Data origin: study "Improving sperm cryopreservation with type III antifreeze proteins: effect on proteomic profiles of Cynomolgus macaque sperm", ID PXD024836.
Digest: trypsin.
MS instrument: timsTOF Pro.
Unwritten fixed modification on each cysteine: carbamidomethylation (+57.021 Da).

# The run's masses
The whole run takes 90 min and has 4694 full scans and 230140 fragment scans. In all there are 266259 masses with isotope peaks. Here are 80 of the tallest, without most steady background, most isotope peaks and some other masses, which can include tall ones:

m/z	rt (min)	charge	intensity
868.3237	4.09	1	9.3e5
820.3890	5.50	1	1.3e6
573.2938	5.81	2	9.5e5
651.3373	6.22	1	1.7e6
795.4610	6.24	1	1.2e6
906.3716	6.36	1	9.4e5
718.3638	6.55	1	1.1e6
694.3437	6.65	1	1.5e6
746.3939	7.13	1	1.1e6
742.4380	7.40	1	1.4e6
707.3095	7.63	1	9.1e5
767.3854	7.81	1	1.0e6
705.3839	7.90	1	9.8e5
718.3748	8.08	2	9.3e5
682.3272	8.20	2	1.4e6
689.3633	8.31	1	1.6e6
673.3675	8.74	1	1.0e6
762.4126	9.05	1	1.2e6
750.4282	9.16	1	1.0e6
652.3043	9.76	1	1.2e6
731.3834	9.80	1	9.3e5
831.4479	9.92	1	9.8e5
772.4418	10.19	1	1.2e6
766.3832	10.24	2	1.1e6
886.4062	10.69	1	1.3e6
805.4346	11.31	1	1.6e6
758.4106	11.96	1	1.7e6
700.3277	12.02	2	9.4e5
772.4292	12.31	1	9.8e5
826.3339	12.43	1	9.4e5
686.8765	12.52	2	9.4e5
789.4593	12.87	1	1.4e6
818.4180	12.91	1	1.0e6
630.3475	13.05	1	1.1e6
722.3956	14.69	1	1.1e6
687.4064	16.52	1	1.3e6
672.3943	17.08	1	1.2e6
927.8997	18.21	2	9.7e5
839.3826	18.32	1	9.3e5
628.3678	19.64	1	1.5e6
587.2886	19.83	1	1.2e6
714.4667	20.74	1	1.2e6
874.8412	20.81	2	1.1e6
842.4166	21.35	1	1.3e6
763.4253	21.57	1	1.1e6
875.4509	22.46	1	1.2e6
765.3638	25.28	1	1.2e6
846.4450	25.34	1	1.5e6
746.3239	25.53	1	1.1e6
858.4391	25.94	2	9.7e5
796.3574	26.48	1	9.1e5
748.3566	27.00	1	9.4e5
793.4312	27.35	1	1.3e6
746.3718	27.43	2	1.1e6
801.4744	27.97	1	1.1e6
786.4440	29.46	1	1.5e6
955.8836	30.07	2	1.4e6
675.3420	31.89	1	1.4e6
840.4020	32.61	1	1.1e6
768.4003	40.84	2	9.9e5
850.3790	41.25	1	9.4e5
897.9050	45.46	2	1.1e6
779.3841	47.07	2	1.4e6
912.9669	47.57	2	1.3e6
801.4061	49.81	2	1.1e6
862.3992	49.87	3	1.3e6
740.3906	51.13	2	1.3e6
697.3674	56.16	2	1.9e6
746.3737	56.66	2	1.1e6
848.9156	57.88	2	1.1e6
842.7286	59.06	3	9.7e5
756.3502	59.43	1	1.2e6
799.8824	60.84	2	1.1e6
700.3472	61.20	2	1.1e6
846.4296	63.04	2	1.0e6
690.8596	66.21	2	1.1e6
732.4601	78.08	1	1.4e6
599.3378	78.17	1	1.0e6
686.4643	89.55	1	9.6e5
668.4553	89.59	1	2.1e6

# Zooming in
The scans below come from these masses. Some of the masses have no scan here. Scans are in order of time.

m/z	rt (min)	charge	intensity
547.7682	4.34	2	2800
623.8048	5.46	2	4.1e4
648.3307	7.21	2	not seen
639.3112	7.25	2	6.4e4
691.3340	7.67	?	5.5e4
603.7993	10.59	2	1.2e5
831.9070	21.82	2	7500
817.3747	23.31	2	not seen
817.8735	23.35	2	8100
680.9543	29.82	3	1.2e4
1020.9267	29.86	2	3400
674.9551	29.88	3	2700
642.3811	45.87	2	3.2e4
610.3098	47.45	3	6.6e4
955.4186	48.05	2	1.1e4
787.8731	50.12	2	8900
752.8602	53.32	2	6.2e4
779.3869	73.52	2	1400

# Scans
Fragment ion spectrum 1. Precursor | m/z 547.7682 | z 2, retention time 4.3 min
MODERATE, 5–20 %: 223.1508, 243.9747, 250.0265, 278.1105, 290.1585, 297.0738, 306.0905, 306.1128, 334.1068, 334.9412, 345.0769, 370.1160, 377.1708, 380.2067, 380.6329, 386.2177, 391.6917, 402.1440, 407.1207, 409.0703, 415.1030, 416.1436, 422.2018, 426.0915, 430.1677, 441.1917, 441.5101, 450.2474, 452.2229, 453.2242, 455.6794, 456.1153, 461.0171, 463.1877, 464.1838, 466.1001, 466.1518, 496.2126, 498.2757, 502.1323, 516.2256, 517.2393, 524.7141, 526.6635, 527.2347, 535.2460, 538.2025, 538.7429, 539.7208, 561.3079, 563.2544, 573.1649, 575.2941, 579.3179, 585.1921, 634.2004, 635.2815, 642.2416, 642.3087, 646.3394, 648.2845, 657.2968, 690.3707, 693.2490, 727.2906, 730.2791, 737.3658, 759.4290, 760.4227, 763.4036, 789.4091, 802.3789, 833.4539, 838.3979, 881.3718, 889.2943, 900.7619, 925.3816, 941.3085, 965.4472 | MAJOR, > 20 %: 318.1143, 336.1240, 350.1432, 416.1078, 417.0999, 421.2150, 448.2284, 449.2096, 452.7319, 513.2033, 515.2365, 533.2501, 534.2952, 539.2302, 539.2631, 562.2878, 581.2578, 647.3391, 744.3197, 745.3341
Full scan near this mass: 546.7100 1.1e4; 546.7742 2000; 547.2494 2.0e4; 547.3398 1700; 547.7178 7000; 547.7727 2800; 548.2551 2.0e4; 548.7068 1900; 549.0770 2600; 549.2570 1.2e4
Fragment matches: 533.25 -> y4, 646.34 -> y5 +I, 759.43 -> y6 +L, 380.21 -> y6(2+), 336.12 -> b3 +(pyro)-QSH, 449.21 -> b4 +L, 562.29 -> b5 +I, 690.37 -> b6 +Q, 515.24 -> y4-H2O, 516.23 -> y4-NH3, 318.11 -> b3-H2O, 802.38 -> b7-NH3, 421.22 -> a4, 534.30 -> a5, 539.26 -> parent-NH3(2+)
Call: (pyro)-QSHLIQEEK
P(correct): 90%

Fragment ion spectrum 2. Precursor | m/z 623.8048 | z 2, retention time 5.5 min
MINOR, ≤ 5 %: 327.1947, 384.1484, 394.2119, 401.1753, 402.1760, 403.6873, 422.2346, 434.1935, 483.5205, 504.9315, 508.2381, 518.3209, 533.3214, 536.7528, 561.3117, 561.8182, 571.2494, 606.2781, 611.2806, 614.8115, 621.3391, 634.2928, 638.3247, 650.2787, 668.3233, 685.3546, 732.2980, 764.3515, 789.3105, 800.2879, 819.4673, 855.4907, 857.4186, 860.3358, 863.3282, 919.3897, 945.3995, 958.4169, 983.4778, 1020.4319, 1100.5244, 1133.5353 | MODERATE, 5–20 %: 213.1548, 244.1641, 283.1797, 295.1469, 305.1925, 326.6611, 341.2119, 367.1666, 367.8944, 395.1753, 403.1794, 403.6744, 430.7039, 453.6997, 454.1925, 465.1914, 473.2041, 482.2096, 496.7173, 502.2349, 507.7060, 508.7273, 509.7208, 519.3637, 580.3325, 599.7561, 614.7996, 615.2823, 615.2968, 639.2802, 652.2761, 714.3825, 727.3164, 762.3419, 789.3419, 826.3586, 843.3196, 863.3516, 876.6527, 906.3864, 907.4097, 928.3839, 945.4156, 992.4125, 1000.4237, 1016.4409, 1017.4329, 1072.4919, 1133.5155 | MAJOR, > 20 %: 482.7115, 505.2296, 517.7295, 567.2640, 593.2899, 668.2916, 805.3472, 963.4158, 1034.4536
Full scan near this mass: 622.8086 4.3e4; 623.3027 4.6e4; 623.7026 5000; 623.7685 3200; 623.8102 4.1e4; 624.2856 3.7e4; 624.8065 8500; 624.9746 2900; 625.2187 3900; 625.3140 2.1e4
Fragment matches: 505.23 -> y4, 668.29 -> y5 +Y, 805.35 -> y6 +H, 403.18 -> y6(2+), 906.39 -> y7 +T, 453.70 -> y7(2+), 963.42 -> y8 +G, 482.21 -> y8(2+), 1034.45 -> y9 +A, 517.73 -> y9(2+), 1133.52 -> y10 +V, 567.26 -> y10(2+), 213.15 -> b2 +IV, 341.21 -> b4 +AG, 1072.49 -> b10, 536.75 -> b10(2+), 401.18 -> y3-NH3, 650.28 -> y5-H2O, 945.42 -> y8-H2O, 473.20 -> y8-H2O(2+), 1016.44 -> y9-H2O, 1017.43 -> y9-NH3, 508.73 -> y9-H2O(2+), 561.31 -> b6-H2O, 614.80 -> parent-H2O(2+), 615.30 -> parent-NH3(2+), 367.17 -> internal-AGTH
Call: IVAGTHYSQDR
P(correct): 99%

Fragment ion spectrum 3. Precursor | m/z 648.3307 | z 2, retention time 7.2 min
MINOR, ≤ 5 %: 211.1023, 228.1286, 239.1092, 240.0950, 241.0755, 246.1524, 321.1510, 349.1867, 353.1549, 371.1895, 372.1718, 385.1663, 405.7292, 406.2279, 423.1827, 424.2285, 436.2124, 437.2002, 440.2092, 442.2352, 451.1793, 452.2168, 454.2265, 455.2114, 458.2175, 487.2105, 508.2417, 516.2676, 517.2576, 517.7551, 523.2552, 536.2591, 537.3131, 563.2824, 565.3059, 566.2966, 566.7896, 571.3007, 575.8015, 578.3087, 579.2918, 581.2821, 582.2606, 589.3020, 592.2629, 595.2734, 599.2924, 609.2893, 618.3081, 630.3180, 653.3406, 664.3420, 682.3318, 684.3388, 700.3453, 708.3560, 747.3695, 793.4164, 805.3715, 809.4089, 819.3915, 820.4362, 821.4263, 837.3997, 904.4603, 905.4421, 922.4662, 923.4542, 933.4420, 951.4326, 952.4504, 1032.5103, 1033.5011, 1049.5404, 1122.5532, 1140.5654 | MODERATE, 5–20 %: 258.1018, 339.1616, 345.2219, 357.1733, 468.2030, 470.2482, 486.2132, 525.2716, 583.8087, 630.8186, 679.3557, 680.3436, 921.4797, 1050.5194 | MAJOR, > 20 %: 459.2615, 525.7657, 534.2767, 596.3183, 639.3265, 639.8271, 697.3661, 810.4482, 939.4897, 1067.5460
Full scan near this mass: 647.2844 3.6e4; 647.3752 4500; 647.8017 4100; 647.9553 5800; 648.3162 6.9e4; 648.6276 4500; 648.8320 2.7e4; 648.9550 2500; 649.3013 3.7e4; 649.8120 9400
Fragment matches: 246.15 -> y2 +AR, 345.22 -> y3 +V, 459.26 -> y4 +N, 596.32 -> y5 +H, 697.37 -> y6 +T, 349.19 -> y6(2+), 810.45 -> y7 +I, 405.73 -> y7(2+), 939.49 -> y8 +E, 470.25 -> y8(2+), 1067.55 -> y9 +Q, 534.28 -> y9(2+), 583.81 -> y10(2+) +V, 357.17 -> b3 +EVQ, 486.21 -> b4 +E, 599.29 -> b5 +I, 700.35 -> b6 +T, 837.40 -> b7 +H, 951.43 -> b8 +N, 442.24 -> y4-NH3, 579.29 -> y5-NH3, 679.36 -> y6-H2O, 680.34 -> y6-NH3, 793.42 -> y7-NH3, 921.48 -> y8-H2O, 922.47 -> y8-NH3, 1049.54 -> y9-H2O, 525.27 -> y9-H2O(2+), 211.10 -> b2-H2O, 339.16 -> b3-H2O, 468.20 -> b4-H2O, 581.28 -> b5-H2O, 682.33 -> b6-H2O, 819.39 -> b7-H2O, 458.22 -> a4, 571.30 -> a5, 809.41 -> a7, 639.33 -> parent-H2O(2+), 239.11 -> internal-TH, 353.15 -> internal-THN, 371.19 -> internal-QEI, 452.22 -> internal-THNV, 639.83 -> parent-H2O(2+)+i
Call: EVQEITHNVAR
P(correct): 99%

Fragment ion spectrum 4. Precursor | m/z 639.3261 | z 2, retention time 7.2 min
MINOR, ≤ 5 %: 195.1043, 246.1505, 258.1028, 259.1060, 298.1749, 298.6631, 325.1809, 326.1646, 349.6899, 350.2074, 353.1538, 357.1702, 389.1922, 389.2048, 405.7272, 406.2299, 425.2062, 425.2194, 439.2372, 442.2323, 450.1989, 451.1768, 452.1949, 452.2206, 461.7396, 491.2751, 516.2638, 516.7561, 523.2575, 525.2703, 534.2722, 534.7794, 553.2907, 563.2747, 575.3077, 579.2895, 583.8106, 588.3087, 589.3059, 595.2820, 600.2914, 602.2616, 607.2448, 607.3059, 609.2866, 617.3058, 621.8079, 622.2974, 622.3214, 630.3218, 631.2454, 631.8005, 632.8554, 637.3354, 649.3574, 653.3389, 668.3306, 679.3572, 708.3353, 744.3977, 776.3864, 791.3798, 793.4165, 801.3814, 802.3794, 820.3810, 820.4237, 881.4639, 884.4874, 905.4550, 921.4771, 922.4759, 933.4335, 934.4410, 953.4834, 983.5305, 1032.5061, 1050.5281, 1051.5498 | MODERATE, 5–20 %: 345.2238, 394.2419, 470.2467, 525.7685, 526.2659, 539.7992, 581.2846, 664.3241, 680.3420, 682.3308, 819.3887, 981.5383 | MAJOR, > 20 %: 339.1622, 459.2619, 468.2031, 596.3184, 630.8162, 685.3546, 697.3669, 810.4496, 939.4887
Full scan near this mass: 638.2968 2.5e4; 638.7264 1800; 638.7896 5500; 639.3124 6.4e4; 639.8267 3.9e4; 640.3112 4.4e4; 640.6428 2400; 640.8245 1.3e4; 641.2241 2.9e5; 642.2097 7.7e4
Compared with scan 3, the neutral mass is about 18.01 Da lighter. The peaks in common include scan 3's y5, y6, y7, y7(2+), y8, y8(2+), y9(2+) and y10(2+). Shifted by that mass: that scan's b3 to 339.16, b4 to 468.20, b5 to 581.28, b6 to 682.33, b7 to 819.39.
Fragment matches: 246.15 -> y2 +AR, 345.22 -> y3 +V, 459.26 -> y4 +N, 596.32 -> y5 +H, 298.66 -> y5(2+), 697.37 -> y6 +T, 810.45 -> y7 +I, 405.73 -> y7(2+), 939.49 -> y8 +E, 470.25 -> y8(2+), 534.27 -> y9(2+) +Q, 583.81 -> y10(2+) +V, 339.16 -> b3 +(pyro)-EVQ, 468.20 -> b4 +E, 581.28 -> b5 +I, 682.33 -> b6 +T, 819.39 -> b7 +H, 933.43 -> b8 +N, 1032.51 -> b9 +V, 516.76 -> b9(2+), 442.23 -> y4-NH3, 579.29 -> y5-NH3, 679.36 -> y6-H2O, 680.34 -> y6-NH3, 793.42 -> y7-NH3, 921.48 -> y8-H2O, 461.74 -> y8-NH3(2+), 1050.53 -> y9-NH3, 525.27 -> y9-H2O(2+), 525.77 -> y9-NH3(2+), 451.18 -> b4-NH3, 563.27 -> b5-H2O, 664.32 -> b6-H2O, 801.38 -> b7-H2O, 553.29 -> a5, 630.32 -> parent-H2O(2+), 630.82 -> parent-NH3(2+), 258.10 -> internal-QE, 353.15 -> internal-THN, 357.17 -> internal-VQE, 452.22 -> internal-THNV, 526.27 -> y9-NH3(2+)+i, 802.38 -> b7-H2O+i, 934.44 -> b8+i
Call: (pyro)-EVQEITHNVAR
P(correct): 90%

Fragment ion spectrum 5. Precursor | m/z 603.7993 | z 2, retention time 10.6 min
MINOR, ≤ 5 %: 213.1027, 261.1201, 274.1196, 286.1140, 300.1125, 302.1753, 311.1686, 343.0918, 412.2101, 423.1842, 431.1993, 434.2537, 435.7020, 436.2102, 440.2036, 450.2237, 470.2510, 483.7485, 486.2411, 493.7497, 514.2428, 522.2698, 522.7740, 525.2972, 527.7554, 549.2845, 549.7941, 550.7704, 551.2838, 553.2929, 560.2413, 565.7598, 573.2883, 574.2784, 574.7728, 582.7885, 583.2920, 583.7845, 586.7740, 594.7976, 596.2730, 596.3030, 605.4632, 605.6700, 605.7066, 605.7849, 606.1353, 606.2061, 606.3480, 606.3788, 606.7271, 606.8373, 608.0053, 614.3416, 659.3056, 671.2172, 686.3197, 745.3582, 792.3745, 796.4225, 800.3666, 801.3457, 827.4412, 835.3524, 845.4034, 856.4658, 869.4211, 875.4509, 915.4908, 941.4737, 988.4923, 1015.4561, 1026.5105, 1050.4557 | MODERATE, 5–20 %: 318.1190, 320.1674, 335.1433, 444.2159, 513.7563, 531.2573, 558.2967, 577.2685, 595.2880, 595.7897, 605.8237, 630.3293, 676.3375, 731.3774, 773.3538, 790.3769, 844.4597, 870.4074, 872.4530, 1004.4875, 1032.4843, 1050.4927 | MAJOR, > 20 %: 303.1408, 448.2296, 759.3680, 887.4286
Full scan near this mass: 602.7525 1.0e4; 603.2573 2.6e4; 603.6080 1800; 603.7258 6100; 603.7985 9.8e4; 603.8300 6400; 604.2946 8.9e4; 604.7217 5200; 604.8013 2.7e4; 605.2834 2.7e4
Fragment matches: 335.14 -> y2 +CR, 448.23 -> y3 +L, 577.27 -> y4 +E, 676.34 -> y5 +V, 790.38 -> y6 +N, 887.43 -> y7 +P, 444.22 -> y7(2+), 522.27 -> y8(2+) +R, 320.17 -> b2 +YR, 531.26 -> b4 +PN, 630.33 -> b5 +V, 759.37 -> b6 +E, 872.45 -> b7 +L, 1032.48 -> b8 +C, 318.12 -> y2-NH3, 431.20 -> y3-NH3, 560.24 -> y4-NH3, 659.31 -> y5-NH3, 773.35 -> y6-NH3, 869.42 -> y7-H2O, 870.41 -> y7-NH3, 435.70 -> y7-NH3(2+), 1026.51 -> y8-NH3, 513.76 -> y8-NH3(2+), 303.14 -> b2-NH3, 514.24 -> b4-NH3, 1015.46 -> b8-NH3, 731.38 -> a6, 844.46 -> a7, 1004.49 -> a8, 594.80 -> parent-H2O(2+), 595.29 -> parent-NH3(2+), 274.12 -> internal-LC, 311.17 -> internal-PNV, 553.29 -> internal-PNVEL, 595.79 -> parent-NH3(2+)+i
Call: YRPNVELCR
P(correct): 99%

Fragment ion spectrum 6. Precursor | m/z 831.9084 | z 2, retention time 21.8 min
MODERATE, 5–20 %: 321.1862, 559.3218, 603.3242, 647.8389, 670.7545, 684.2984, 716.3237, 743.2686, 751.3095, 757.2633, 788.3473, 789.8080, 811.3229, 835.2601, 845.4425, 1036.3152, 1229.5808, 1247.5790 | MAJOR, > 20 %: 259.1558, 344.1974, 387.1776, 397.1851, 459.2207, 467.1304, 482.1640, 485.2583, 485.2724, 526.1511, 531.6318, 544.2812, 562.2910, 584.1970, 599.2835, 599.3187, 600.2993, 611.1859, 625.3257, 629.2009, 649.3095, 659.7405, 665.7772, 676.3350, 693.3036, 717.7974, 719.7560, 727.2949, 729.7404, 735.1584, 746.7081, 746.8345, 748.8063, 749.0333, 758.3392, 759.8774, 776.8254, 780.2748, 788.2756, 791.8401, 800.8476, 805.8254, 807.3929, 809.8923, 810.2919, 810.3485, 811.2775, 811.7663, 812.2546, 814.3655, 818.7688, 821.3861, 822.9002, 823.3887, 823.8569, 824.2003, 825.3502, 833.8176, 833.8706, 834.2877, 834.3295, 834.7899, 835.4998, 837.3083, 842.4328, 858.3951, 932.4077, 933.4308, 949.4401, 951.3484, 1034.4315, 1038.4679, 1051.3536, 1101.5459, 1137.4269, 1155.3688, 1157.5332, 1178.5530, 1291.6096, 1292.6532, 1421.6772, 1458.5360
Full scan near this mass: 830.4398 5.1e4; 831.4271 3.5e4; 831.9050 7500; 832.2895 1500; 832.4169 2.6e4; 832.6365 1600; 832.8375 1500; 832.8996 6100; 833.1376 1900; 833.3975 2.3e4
Fragment matches: 562.29 -> y5, 821.39 -> y7 +MQ, 949.44 -> y8 +Q, 1178.55 -> y10 +TQ, 485.27 -> b4, 842.43 -> b7 +TQQ, 1101.55 -> b9 +MQ, 1229.58 -> b10 +Q, 544.28 -> y5-H2O, 932.41 -> y8-NH3, 344.20 -> a3, 822.90 -> parent-H2O(2+), 823.39 -> parent-NH3(2+)
Call: KDQLTQQMQQGTTR
P(correct): 40%

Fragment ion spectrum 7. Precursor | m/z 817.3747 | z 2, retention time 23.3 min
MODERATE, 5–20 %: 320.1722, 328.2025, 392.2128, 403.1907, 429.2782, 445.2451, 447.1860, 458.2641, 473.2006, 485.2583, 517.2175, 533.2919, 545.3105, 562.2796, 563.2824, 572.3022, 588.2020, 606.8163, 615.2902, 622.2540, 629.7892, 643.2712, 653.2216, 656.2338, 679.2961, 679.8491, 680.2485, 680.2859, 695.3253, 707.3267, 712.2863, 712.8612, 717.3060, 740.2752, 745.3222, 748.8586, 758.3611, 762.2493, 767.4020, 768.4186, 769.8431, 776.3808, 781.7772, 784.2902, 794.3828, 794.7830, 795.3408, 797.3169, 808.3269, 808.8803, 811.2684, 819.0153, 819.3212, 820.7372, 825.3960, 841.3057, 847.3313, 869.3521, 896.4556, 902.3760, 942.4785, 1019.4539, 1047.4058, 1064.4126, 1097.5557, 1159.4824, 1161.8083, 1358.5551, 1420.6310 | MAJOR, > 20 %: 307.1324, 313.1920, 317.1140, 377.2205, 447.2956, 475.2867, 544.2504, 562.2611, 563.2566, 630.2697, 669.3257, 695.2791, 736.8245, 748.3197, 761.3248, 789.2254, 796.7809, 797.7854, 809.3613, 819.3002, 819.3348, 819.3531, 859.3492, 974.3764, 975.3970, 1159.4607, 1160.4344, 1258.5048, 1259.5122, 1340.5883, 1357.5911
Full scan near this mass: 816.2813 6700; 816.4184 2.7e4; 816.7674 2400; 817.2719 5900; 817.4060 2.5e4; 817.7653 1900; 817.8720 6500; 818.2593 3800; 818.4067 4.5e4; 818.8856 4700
Fragment matches: 562.26 -> y5, 748.32 -> y7 +GE, 859.35 -> y8 +E(-h2o), 974.38 -> y9 +D, 1159.46 -> y11 +NA, 1258.50 -> y12 +V, 1357.59 -> y13 +V, 679.30 -> y13(2+), 475.29 -> b4, 544.25 -> y5-H2O, 572.30 -> b5-NH3, 758.36 -> b7-NH3, 1259.51 -> y12+i
Call: YLVVNADE(-h2o)GEPGTCK
P(correct): 35%

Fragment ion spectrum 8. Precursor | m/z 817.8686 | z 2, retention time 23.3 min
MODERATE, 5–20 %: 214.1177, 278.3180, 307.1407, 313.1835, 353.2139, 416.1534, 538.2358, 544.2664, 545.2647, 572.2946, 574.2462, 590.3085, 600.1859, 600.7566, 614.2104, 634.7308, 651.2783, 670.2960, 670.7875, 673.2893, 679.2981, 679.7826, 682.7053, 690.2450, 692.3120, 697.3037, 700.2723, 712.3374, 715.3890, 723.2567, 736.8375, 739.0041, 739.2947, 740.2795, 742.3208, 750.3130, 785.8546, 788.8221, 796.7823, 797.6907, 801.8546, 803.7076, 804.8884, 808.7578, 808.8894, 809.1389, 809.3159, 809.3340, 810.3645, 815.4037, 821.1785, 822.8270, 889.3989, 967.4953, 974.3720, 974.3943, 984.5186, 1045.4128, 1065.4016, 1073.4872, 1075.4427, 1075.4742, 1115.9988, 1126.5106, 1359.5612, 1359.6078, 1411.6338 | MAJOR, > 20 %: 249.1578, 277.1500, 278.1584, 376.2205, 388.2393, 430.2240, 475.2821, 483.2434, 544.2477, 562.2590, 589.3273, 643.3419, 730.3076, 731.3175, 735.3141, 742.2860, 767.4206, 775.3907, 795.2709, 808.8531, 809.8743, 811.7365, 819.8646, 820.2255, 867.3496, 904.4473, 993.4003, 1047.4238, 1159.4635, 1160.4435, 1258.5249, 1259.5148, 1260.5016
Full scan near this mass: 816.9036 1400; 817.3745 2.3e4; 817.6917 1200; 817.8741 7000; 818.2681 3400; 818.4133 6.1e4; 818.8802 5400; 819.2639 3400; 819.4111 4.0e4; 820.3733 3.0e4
Fragment matches: no ion series assigned
Call: no peptide assigned

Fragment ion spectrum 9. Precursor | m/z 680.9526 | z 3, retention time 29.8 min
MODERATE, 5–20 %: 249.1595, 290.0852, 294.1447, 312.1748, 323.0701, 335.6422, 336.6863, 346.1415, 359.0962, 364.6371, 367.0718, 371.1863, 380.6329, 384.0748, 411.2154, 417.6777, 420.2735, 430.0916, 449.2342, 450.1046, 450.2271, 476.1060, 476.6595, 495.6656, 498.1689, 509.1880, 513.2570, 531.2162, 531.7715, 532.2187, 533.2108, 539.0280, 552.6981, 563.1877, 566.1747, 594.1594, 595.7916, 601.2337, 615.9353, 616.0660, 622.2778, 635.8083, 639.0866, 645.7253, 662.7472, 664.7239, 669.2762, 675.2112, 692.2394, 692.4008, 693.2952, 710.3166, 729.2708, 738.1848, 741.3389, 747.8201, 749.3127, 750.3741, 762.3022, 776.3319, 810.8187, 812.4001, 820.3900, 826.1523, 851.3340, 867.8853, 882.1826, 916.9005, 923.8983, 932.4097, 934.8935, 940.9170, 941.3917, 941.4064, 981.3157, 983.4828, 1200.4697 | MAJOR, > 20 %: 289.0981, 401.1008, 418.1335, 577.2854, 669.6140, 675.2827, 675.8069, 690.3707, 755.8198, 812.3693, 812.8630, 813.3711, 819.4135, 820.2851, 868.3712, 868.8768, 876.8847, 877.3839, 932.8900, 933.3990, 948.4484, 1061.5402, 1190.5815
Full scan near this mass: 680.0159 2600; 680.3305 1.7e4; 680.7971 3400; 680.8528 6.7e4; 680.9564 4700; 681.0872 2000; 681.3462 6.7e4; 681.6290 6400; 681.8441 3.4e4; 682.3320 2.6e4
Fragment matches: 312.17 -> y2 +HR, 449.23 -> y3 +H, 577.29 -> y4 +Q, 690.37 -> y5 +L, 819.41 -> y6 +E, 948.45 -> y7 +E, 1061.54 -> y8 +L, 1190.58 -> y9 +E, 595.79 -> y9(2+), 675.81 -> y10(2+) +C, 755.82 -> y11(2+) +C, 812.37 -> y12(2+) +L, 876.88 -> y13(2+) +E, 940.92 -> y14(2+) +Q, 289.10 -> b2 +CQ, 418.13 -> b3 +E, 531.22 -> b4 +L, 867.89 -> y13-H2O(2+), 868.37 -> y13-NH3(2+), 932.41 -> y14-NH3(2+), 401.10 -> b3-NH3, 675.28 -> parent-NH3(3+), 371.19 -> internal-QEL, 450.10 -> internal-CCE, 563.19 -> internal-ELCC, 868.88 -> y13-NH3(2+)+i, 877.38 -> y13(2+)+i
Call: CQELCCELEELQHHR
P(correct): 99%

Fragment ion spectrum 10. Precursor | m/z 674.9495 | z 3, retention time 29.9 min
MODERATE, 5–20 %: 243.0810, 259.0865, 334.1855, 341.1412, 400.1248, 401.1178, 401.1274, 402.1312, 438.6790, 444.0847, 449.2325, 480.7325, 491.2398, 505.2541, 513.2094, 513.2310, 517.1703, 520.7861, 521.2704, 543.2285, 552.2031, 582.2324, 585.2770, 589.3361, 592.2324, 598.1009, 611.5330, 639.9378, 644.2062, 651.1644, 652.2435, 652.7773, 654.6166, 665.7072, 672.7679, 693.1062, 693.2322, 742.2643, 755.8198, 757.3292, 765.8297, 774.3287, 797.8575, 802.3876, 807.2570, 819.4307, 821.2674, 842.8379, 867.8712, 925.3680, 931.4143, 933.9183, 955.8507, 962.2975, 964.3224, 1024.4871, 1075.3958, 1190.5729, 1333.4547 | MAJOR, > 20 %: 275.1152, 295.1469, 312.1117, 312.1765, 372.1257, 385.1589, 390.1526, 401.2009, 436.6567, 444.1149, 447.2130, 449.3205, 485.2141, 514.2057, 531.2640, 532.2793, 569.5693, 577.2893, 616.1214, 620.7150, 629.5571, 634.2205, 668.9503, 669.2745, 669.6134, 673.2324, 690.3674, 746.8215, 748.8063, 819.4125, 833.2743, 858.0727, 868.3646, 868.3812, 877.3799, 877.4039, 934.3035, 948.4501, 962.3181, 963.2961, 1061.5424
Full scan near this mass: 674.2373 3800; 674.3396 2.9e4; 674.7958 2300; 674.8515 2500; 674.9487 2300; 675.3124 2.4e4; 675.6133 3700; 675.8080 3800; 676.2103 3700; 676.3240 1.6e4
Against scan 9, the neutral mass is about 18.01 Da lighter. Shared peaks include scan 9's y3, y4, y5, y6, y7, y8, y9 and y11(2+). Moved by the same mass, divided by the ion's charge: that scan's b3 to 400.12, b4 to 513.21, y13(2+) to 867.87.
Fragment matches: 312.18 -> y2 +HR, 449.23 -> y3 +H, 577.29 -> y4 +Q, 690.37 -> y5 +L, 819.43 -> y6 +E, 948.45 -> y7 +E, 1061.54 -> y8 +L, 531.26 -> y8(2+), 1190.57 -> y9 +E, 755.82 -> y11(2+) +CC, 867.87 -> y13(2+) +E(-h2o)L, 400.12 -> b3 +CQE(-h2o), 513.21 -> b4 +L, 673.23 -> b5 +C, 833.27 -> b6 +C, 962.32 -> b7 +E, 1075.40 -> b8 +L, 1333.45 -> b10 +EE, 295.15 -> y2-NH3, 802.39 -> y6-NH3, 401.20 -> y6-H2O(2+), 931.41 -> y7-NH3, 746.82 -> y11-H2O(2+), 372.13 -> a3, 485.21 -> a4, 668.95 -> parent-H2O(3+), 669.27 -> parent-NH3(3+), 669.61 -> parent-NH3(3+)+i
Call: CQE(-h2o)LCCELEELQHHR
P(correct): 90%

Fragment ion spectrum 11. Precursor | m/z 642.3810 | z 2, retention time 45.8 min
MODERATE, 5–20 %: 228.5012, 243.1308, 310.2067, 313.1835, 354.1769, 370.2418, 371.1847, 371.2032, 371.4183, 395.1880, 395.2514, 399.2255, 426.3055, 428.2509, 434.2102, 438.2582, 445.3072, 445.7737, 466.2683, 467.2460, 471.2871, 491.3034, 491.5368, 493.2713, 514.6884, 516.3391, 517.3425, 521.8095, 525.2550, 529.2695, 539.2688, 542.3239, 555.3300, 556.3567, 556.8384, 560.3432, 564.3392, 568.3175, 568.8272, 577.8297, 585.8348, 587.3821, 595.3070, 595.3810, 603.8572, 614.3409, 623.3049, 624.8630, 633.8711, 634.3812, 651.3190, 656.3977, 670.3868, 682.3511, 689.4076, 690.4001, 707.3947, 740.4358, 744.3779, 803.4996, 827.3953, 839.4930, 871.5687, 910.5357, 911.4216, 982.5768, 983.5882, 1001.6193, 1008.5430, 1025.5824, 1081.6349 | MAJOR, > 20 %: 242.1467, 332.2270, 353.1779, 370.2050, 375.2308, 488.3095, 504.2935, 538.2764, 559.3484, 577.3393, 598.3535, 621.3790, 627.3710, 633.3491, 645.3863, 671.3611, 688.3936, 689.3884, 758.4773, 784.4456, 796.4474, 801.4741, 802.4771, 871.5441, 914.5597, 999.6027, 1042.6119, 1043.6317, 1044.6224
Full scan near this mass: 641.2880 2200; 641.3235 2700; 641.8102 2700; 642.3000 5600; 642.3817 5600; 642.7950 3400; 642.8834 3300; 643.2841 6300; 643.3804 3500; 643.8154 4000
Fragment matches: 375.23 -> y3 +K(carb)GK, 488.31 -> y4 +L, 559.35 -> y5 +A, 688.39 -> y6 +E, 801.47 -> y7 +I, 914.56 -> y8 +L, 1042.61 -> y9 +Q, 521.81 -> y9(2+), 585.83 -> y10(2+) +Q, 242.15 -> b2 +LQ, 370.21 -> b3 +Q, 796.45 -> b7, 471.29 -> y4-NH3, 542.32 -> y5-NH3, 670.39 -> y6-H2O, 671.36 -> y6-NH3, 784.45 -> y7-NH3, 1025.58 -> y9-NH3, 353.18 -> b3-NH3, 707.39 -> b6-H2O, 633.87 -> parent-NH3(2+), 802.48 -> y7+i
Call: LQQLIEALK(carb)GK
P(correct): 60%
Alternatives: LQQLIEALKGK(carb) (prob. 30%)
The site of the modification is ambiguous.

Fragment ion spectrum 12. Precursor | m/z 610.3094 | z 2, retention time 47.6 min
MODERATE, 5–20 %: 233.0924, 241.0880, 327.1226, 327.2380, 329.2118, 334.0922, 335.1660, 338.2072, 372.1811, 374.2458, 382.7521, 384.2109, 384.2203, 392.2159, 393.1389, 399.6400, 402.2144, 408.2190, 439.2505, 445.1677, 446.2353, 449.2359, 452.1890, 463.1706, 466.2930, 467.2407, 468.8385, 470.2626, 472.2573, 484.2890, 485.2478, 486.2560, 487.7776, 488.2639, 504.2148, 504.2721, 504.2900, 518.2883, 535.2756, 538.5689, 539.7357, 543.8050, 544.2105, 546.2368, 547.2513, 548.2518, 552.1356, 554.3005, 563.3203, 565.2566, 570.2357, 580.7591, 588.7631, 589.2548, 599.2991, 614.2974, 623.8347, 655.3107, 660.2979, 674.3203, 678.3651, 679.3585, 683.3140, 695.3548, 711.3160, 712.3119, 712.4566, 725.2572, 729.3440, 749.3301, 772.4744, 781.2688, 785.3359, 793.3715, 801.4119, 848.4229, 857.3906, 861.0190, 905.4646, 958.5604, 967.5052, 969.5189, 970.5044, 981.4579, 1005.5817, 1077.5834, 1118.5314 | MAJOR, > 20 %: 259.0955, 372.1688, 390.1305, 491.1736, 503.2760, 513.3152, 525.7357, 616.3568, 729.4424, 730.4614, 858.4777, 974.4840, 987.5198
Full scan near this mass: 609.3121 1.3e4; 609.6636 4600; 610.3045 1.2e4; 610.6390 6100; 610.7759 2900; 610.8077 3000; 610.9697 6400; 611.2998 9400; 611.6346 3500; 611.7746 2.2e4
Fragment matches: 503.28 -> y4, 616.36 -> y5 +I, 729.44 -> y6 +I, 858.48 -> y7 +E, 987.52 -> y8 +E, 233.09 -> b2 +TM, 491.17 -> b4 +EE, 486.26 -> y4-NH3, 969.52 -> y8-H2O, 970.50 -> y8-NH3, 372.17 -> internal-EEI, 390.13 -> internal-MEE
Call: TMEEIIENLK
P(correct): 99%

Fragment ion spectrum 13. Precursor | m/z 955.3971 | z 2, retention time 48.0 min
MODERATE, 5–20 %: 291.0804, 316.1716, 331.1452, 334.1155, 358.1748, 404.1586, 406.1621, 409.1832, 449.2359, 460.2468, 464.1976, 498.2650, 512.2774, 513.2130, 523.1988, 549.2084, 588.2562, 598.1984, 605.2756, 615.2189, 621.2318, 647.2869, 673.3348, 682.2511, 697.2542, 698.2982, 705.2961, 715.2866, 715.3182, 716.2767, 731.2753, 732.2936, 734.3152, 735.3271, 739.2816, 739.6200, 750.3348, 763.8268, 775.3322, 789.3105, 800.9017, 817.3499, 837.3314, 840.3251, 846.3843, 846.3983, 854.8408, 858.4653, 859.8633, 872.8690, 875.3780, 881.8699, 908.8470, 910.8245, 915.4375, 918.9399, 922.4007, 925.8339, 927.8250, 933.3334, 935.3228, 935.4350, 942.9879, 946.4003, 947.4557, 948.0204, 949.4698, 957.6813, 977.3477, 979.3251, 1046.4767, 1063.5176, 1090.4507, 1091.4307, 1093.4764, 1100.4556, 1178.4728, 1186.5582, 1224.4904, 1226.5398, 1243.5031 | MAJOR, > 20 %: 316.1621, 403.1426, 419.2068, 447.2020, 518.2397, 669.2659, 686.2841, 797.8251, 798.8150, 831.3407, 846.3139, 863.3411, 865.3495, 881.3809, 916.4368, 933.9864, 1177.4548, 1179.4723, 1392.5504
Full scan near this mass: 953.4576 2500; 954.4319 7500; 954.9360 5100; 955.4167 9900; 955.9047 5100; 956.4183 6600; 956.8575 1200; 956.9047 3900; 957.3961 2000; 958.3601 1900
Fragment matches: 686.28 -> y6, 846.31 -> y7 +C, 977.35 -> y8 +M, 1090.45 -> y9 +L, 1177.45 -> y10 +S, 1392.55 -> y12 +SQ, 732.29 -> y13(2+) +A, 797.83 -> y14(2+) +M, 863.34 -> y15(2+) +M, 316.17 -> b3 +AIM, 447.20 -> b4 +M, 518.24 -> b5 +A, 605.28 -> b6 +S, 1224.49 -> b11, 831.34 -> b15(2+), 669.27 -> y6-NH3, 789.31 -> y14-NH3(2+), 854.84 -> y15-NH3(2+), 715.32 -> b7-H2O, 915.44 -> b9-H2O, 916.44 -> b9-NH3, 1046.48 -> b10-H2O, 419.21 -> a4, 946.40 -> parent-H2O(2+)
Call: AIMMASQSLMCGHQDVM
P(correct): 99%

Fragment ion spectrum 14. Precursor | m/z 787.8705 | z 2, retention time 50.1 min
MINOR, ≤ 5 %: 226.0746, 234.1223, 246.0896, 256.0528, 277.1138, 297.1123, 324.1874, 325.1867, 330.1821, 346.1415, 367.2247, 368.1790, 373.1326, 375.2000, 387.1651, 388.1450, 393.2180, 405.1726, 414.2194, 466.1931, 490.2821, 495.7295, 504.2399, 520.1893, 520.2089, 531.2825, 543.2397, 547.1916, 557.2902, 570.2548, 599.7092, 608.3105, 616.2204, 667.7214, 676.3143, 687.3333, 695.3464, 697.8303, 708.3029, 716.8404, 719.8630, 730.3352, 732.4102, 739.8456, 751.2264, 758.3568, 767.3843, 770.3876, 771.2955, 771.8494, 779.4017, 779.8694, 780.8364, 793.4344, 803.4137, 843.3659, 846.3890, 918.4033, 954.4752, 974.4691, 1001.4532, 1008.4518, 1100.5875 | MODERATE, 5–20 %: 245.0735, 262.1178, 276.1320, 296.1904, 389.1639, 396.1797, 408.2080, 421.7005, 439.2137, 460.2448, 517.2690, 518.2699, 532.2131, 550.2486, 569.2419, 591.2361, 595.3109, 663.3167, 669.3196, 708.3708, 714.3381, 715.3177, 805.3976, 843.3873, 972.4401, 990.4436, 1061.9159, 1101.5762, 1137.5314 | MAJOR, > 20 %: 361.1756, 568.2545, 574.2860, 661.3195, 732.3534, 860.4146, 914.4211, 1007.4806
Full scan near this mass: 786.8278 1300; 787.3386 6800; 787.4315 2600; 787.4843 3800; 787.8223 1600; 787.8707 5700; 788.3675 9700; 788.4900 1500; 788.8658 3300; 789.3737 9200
Fragment matches: 361.18 -> y3 +GER, 460.24 -> y4 +V, 517.27 -> y5 +G, 574.29 -> y6 +G, 661.32 -> y7 +S, 732.35 -> y8 +A, 860.41 -> y9 +Q, 1007.48 -> y10 +F, 504.24 -> y10(2+), 324.19 -> b3 +(pyro)-QLV, 439.21 -> b4 +D, 568.25 -> b5 +E, 715.32 -> b6 +F, 843.39 -> b7 +Q, 914.42 -> b8 +A, 1001.45 -> b9 +S, 714.34 -> y8-H2O, 421.70 -> y9-H2O(2+), 990.44 -> y10-NH3, 495.73 -> y10-NH3(2+), 550.25 -> b5-H2O, 296.19 -> a3, 245.07 -> internal-DE, 276.13 -> internal-FQ, 277.11 -> internal-EF, 387.17 -> internal-EFQ-H2O, 405.17 -> internal-EFQ
Call: (pyro)-QLVDEFQASGGVGER
P(correct): 99%

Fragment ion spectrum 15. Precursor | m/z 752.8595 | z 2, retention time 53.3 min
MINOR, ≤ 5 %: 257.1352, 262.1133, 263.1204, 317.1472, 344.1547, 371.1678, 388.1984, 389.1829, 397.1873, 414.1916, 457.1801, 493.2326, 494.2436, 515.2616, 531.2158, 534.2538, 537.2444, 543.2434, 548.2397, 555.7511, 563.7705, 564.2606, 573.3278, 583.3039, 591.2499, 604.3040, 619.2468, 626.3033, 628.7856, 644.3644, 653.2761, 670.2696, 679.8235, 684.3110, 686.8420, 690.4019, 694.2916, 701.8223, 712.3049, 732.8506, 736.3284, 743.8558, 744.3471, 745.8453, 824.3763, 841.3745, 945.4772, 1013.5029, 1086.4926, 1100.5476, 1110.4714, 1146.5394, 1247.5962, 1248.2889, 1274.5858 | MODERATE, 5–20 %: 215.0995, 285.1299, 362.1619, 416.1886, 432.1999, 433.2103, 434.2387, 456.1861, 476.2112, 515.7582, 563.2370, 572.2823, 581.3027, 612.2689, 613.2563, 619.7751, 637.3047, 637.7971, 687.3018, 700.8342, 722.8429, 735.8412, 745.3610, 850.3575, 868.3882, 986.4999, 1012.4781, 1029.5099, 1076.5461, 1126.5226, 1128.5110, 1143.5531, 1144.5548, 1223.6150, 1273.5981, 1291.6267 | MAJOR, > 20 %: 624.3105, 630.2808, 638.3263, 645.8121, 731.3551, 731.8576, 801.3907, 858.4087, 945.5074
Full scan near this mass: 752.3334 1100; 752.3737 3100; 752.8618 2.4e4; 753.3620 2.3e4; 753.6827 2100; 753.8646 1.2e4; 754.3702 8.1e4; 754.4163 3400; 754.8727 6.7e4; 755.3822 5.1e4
Fragment matches: 434.24 -> y4, 581.30 -> y5 +F, 638.33 -> y6 +G, 801.39 -> y7 +Y, 858.41 -> y8 +G, 1029.51 -> y9 +K(carb), 515.26 -> y9(2+), 1143.55 -> y10 +N, 572.28 -> y10(2+), 645.81 -> y11(2+) +F, 215.10 -> b2 +DV, 362.16 -> b3 +F, 476.21 -> b4 +N, 1128.51 -> b10, 630.28 -> b11(2+) +M, 841.37 -> y8-NH3, 1012.48 -> y9-NH3, 1126.52 -> y10-NH3, 563.77 -> y10-NH3(2+), 1273.60 -> y11-NH3, 637.30 -> y11-NH3(2+), 686.84 -> y12-NH3(2+), 344.15 -> b3-H2O, 687.30 -> b6-NH3, 850.36 -> b7-NH3, 1110.47 -> b10-H2O, 555.75 -> b10-H2O(2+), 743.86 -> parent-H2O(2+), 744.35 -> parent-NH3(2+), 1144.55 -> y10+i
Call: DVFNK(carb)GYGFGMVK
P(correct): 90%

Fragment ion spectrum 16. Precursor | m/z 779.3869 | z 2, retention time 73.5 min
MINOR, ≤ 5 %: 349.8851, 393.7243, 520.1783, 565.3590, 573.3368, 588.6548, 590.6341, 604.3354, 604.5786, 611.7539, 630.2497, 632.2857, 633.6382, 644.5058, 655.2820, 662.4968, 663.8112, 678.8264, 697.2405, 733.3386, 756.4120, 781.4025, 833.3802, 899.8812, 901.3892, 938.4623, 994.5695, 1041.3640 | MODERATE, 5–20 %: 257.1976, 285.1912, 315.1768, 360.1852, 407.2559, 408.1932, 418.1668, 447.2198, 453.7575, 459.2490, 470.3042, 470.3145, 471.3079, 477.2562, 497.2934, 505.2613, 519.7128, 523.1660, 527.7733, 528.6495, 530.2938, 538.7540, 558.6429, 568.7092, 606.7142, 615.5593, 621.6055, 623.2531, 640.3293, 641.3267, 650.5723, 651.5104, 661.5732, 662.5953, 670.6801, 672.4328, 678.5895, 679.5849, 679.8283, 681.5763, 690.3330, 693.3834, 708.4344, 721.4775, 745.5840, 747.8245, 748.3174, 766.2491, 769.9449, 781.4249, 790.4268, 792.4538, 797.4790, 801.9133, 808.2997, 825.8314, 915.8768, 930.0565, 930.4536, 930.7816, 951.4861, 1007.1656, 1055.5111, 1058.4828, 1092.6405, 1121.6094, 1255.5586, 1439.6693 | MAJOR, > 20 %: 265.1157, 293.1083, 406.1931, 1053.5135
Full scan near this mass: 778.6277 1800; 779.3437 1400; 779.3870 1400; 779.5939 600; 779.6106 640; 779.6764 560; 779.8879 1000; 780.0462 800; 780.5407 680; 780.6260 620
Fragment matches: no ion series assigned
Call: none found

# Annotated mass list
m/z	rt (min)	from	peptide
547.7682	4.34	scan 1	(pyro)-QSHLIQEEK
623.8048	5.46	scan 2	IVAGTHYSQDR
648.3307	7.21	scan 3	EVQEITHNVAR
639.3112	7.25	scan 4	(pyro)-EVQEITHNVAR
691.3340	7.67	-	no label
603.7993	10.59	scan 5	YRPNVELCR
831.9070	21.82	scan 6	KDQLTQQMQQGTTR (only a guess)
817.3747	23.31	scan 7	YLVVNADE(-h2o)GEPGTCK (only a guess)
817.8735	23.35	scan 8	no label
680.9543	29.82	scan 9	CQELCCELEELQHHR
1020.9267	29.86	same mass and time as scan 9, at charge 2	CQELCCELEELQHHR
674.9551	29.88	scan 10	CQE(-h2o)LCCELEELQHHR
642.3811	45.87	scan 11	LQQLIEALK(carb)GK (site uncertain)
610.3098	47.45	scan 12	TMEEIIENLK
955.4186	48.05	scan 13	AIMMASQSLMCGHQDVM
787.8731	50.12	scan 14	(pyro)-QLVDEFQASGGVGER
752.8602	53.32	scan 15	DVFNK(carb)GYGFGMVK
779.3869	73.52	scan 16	no label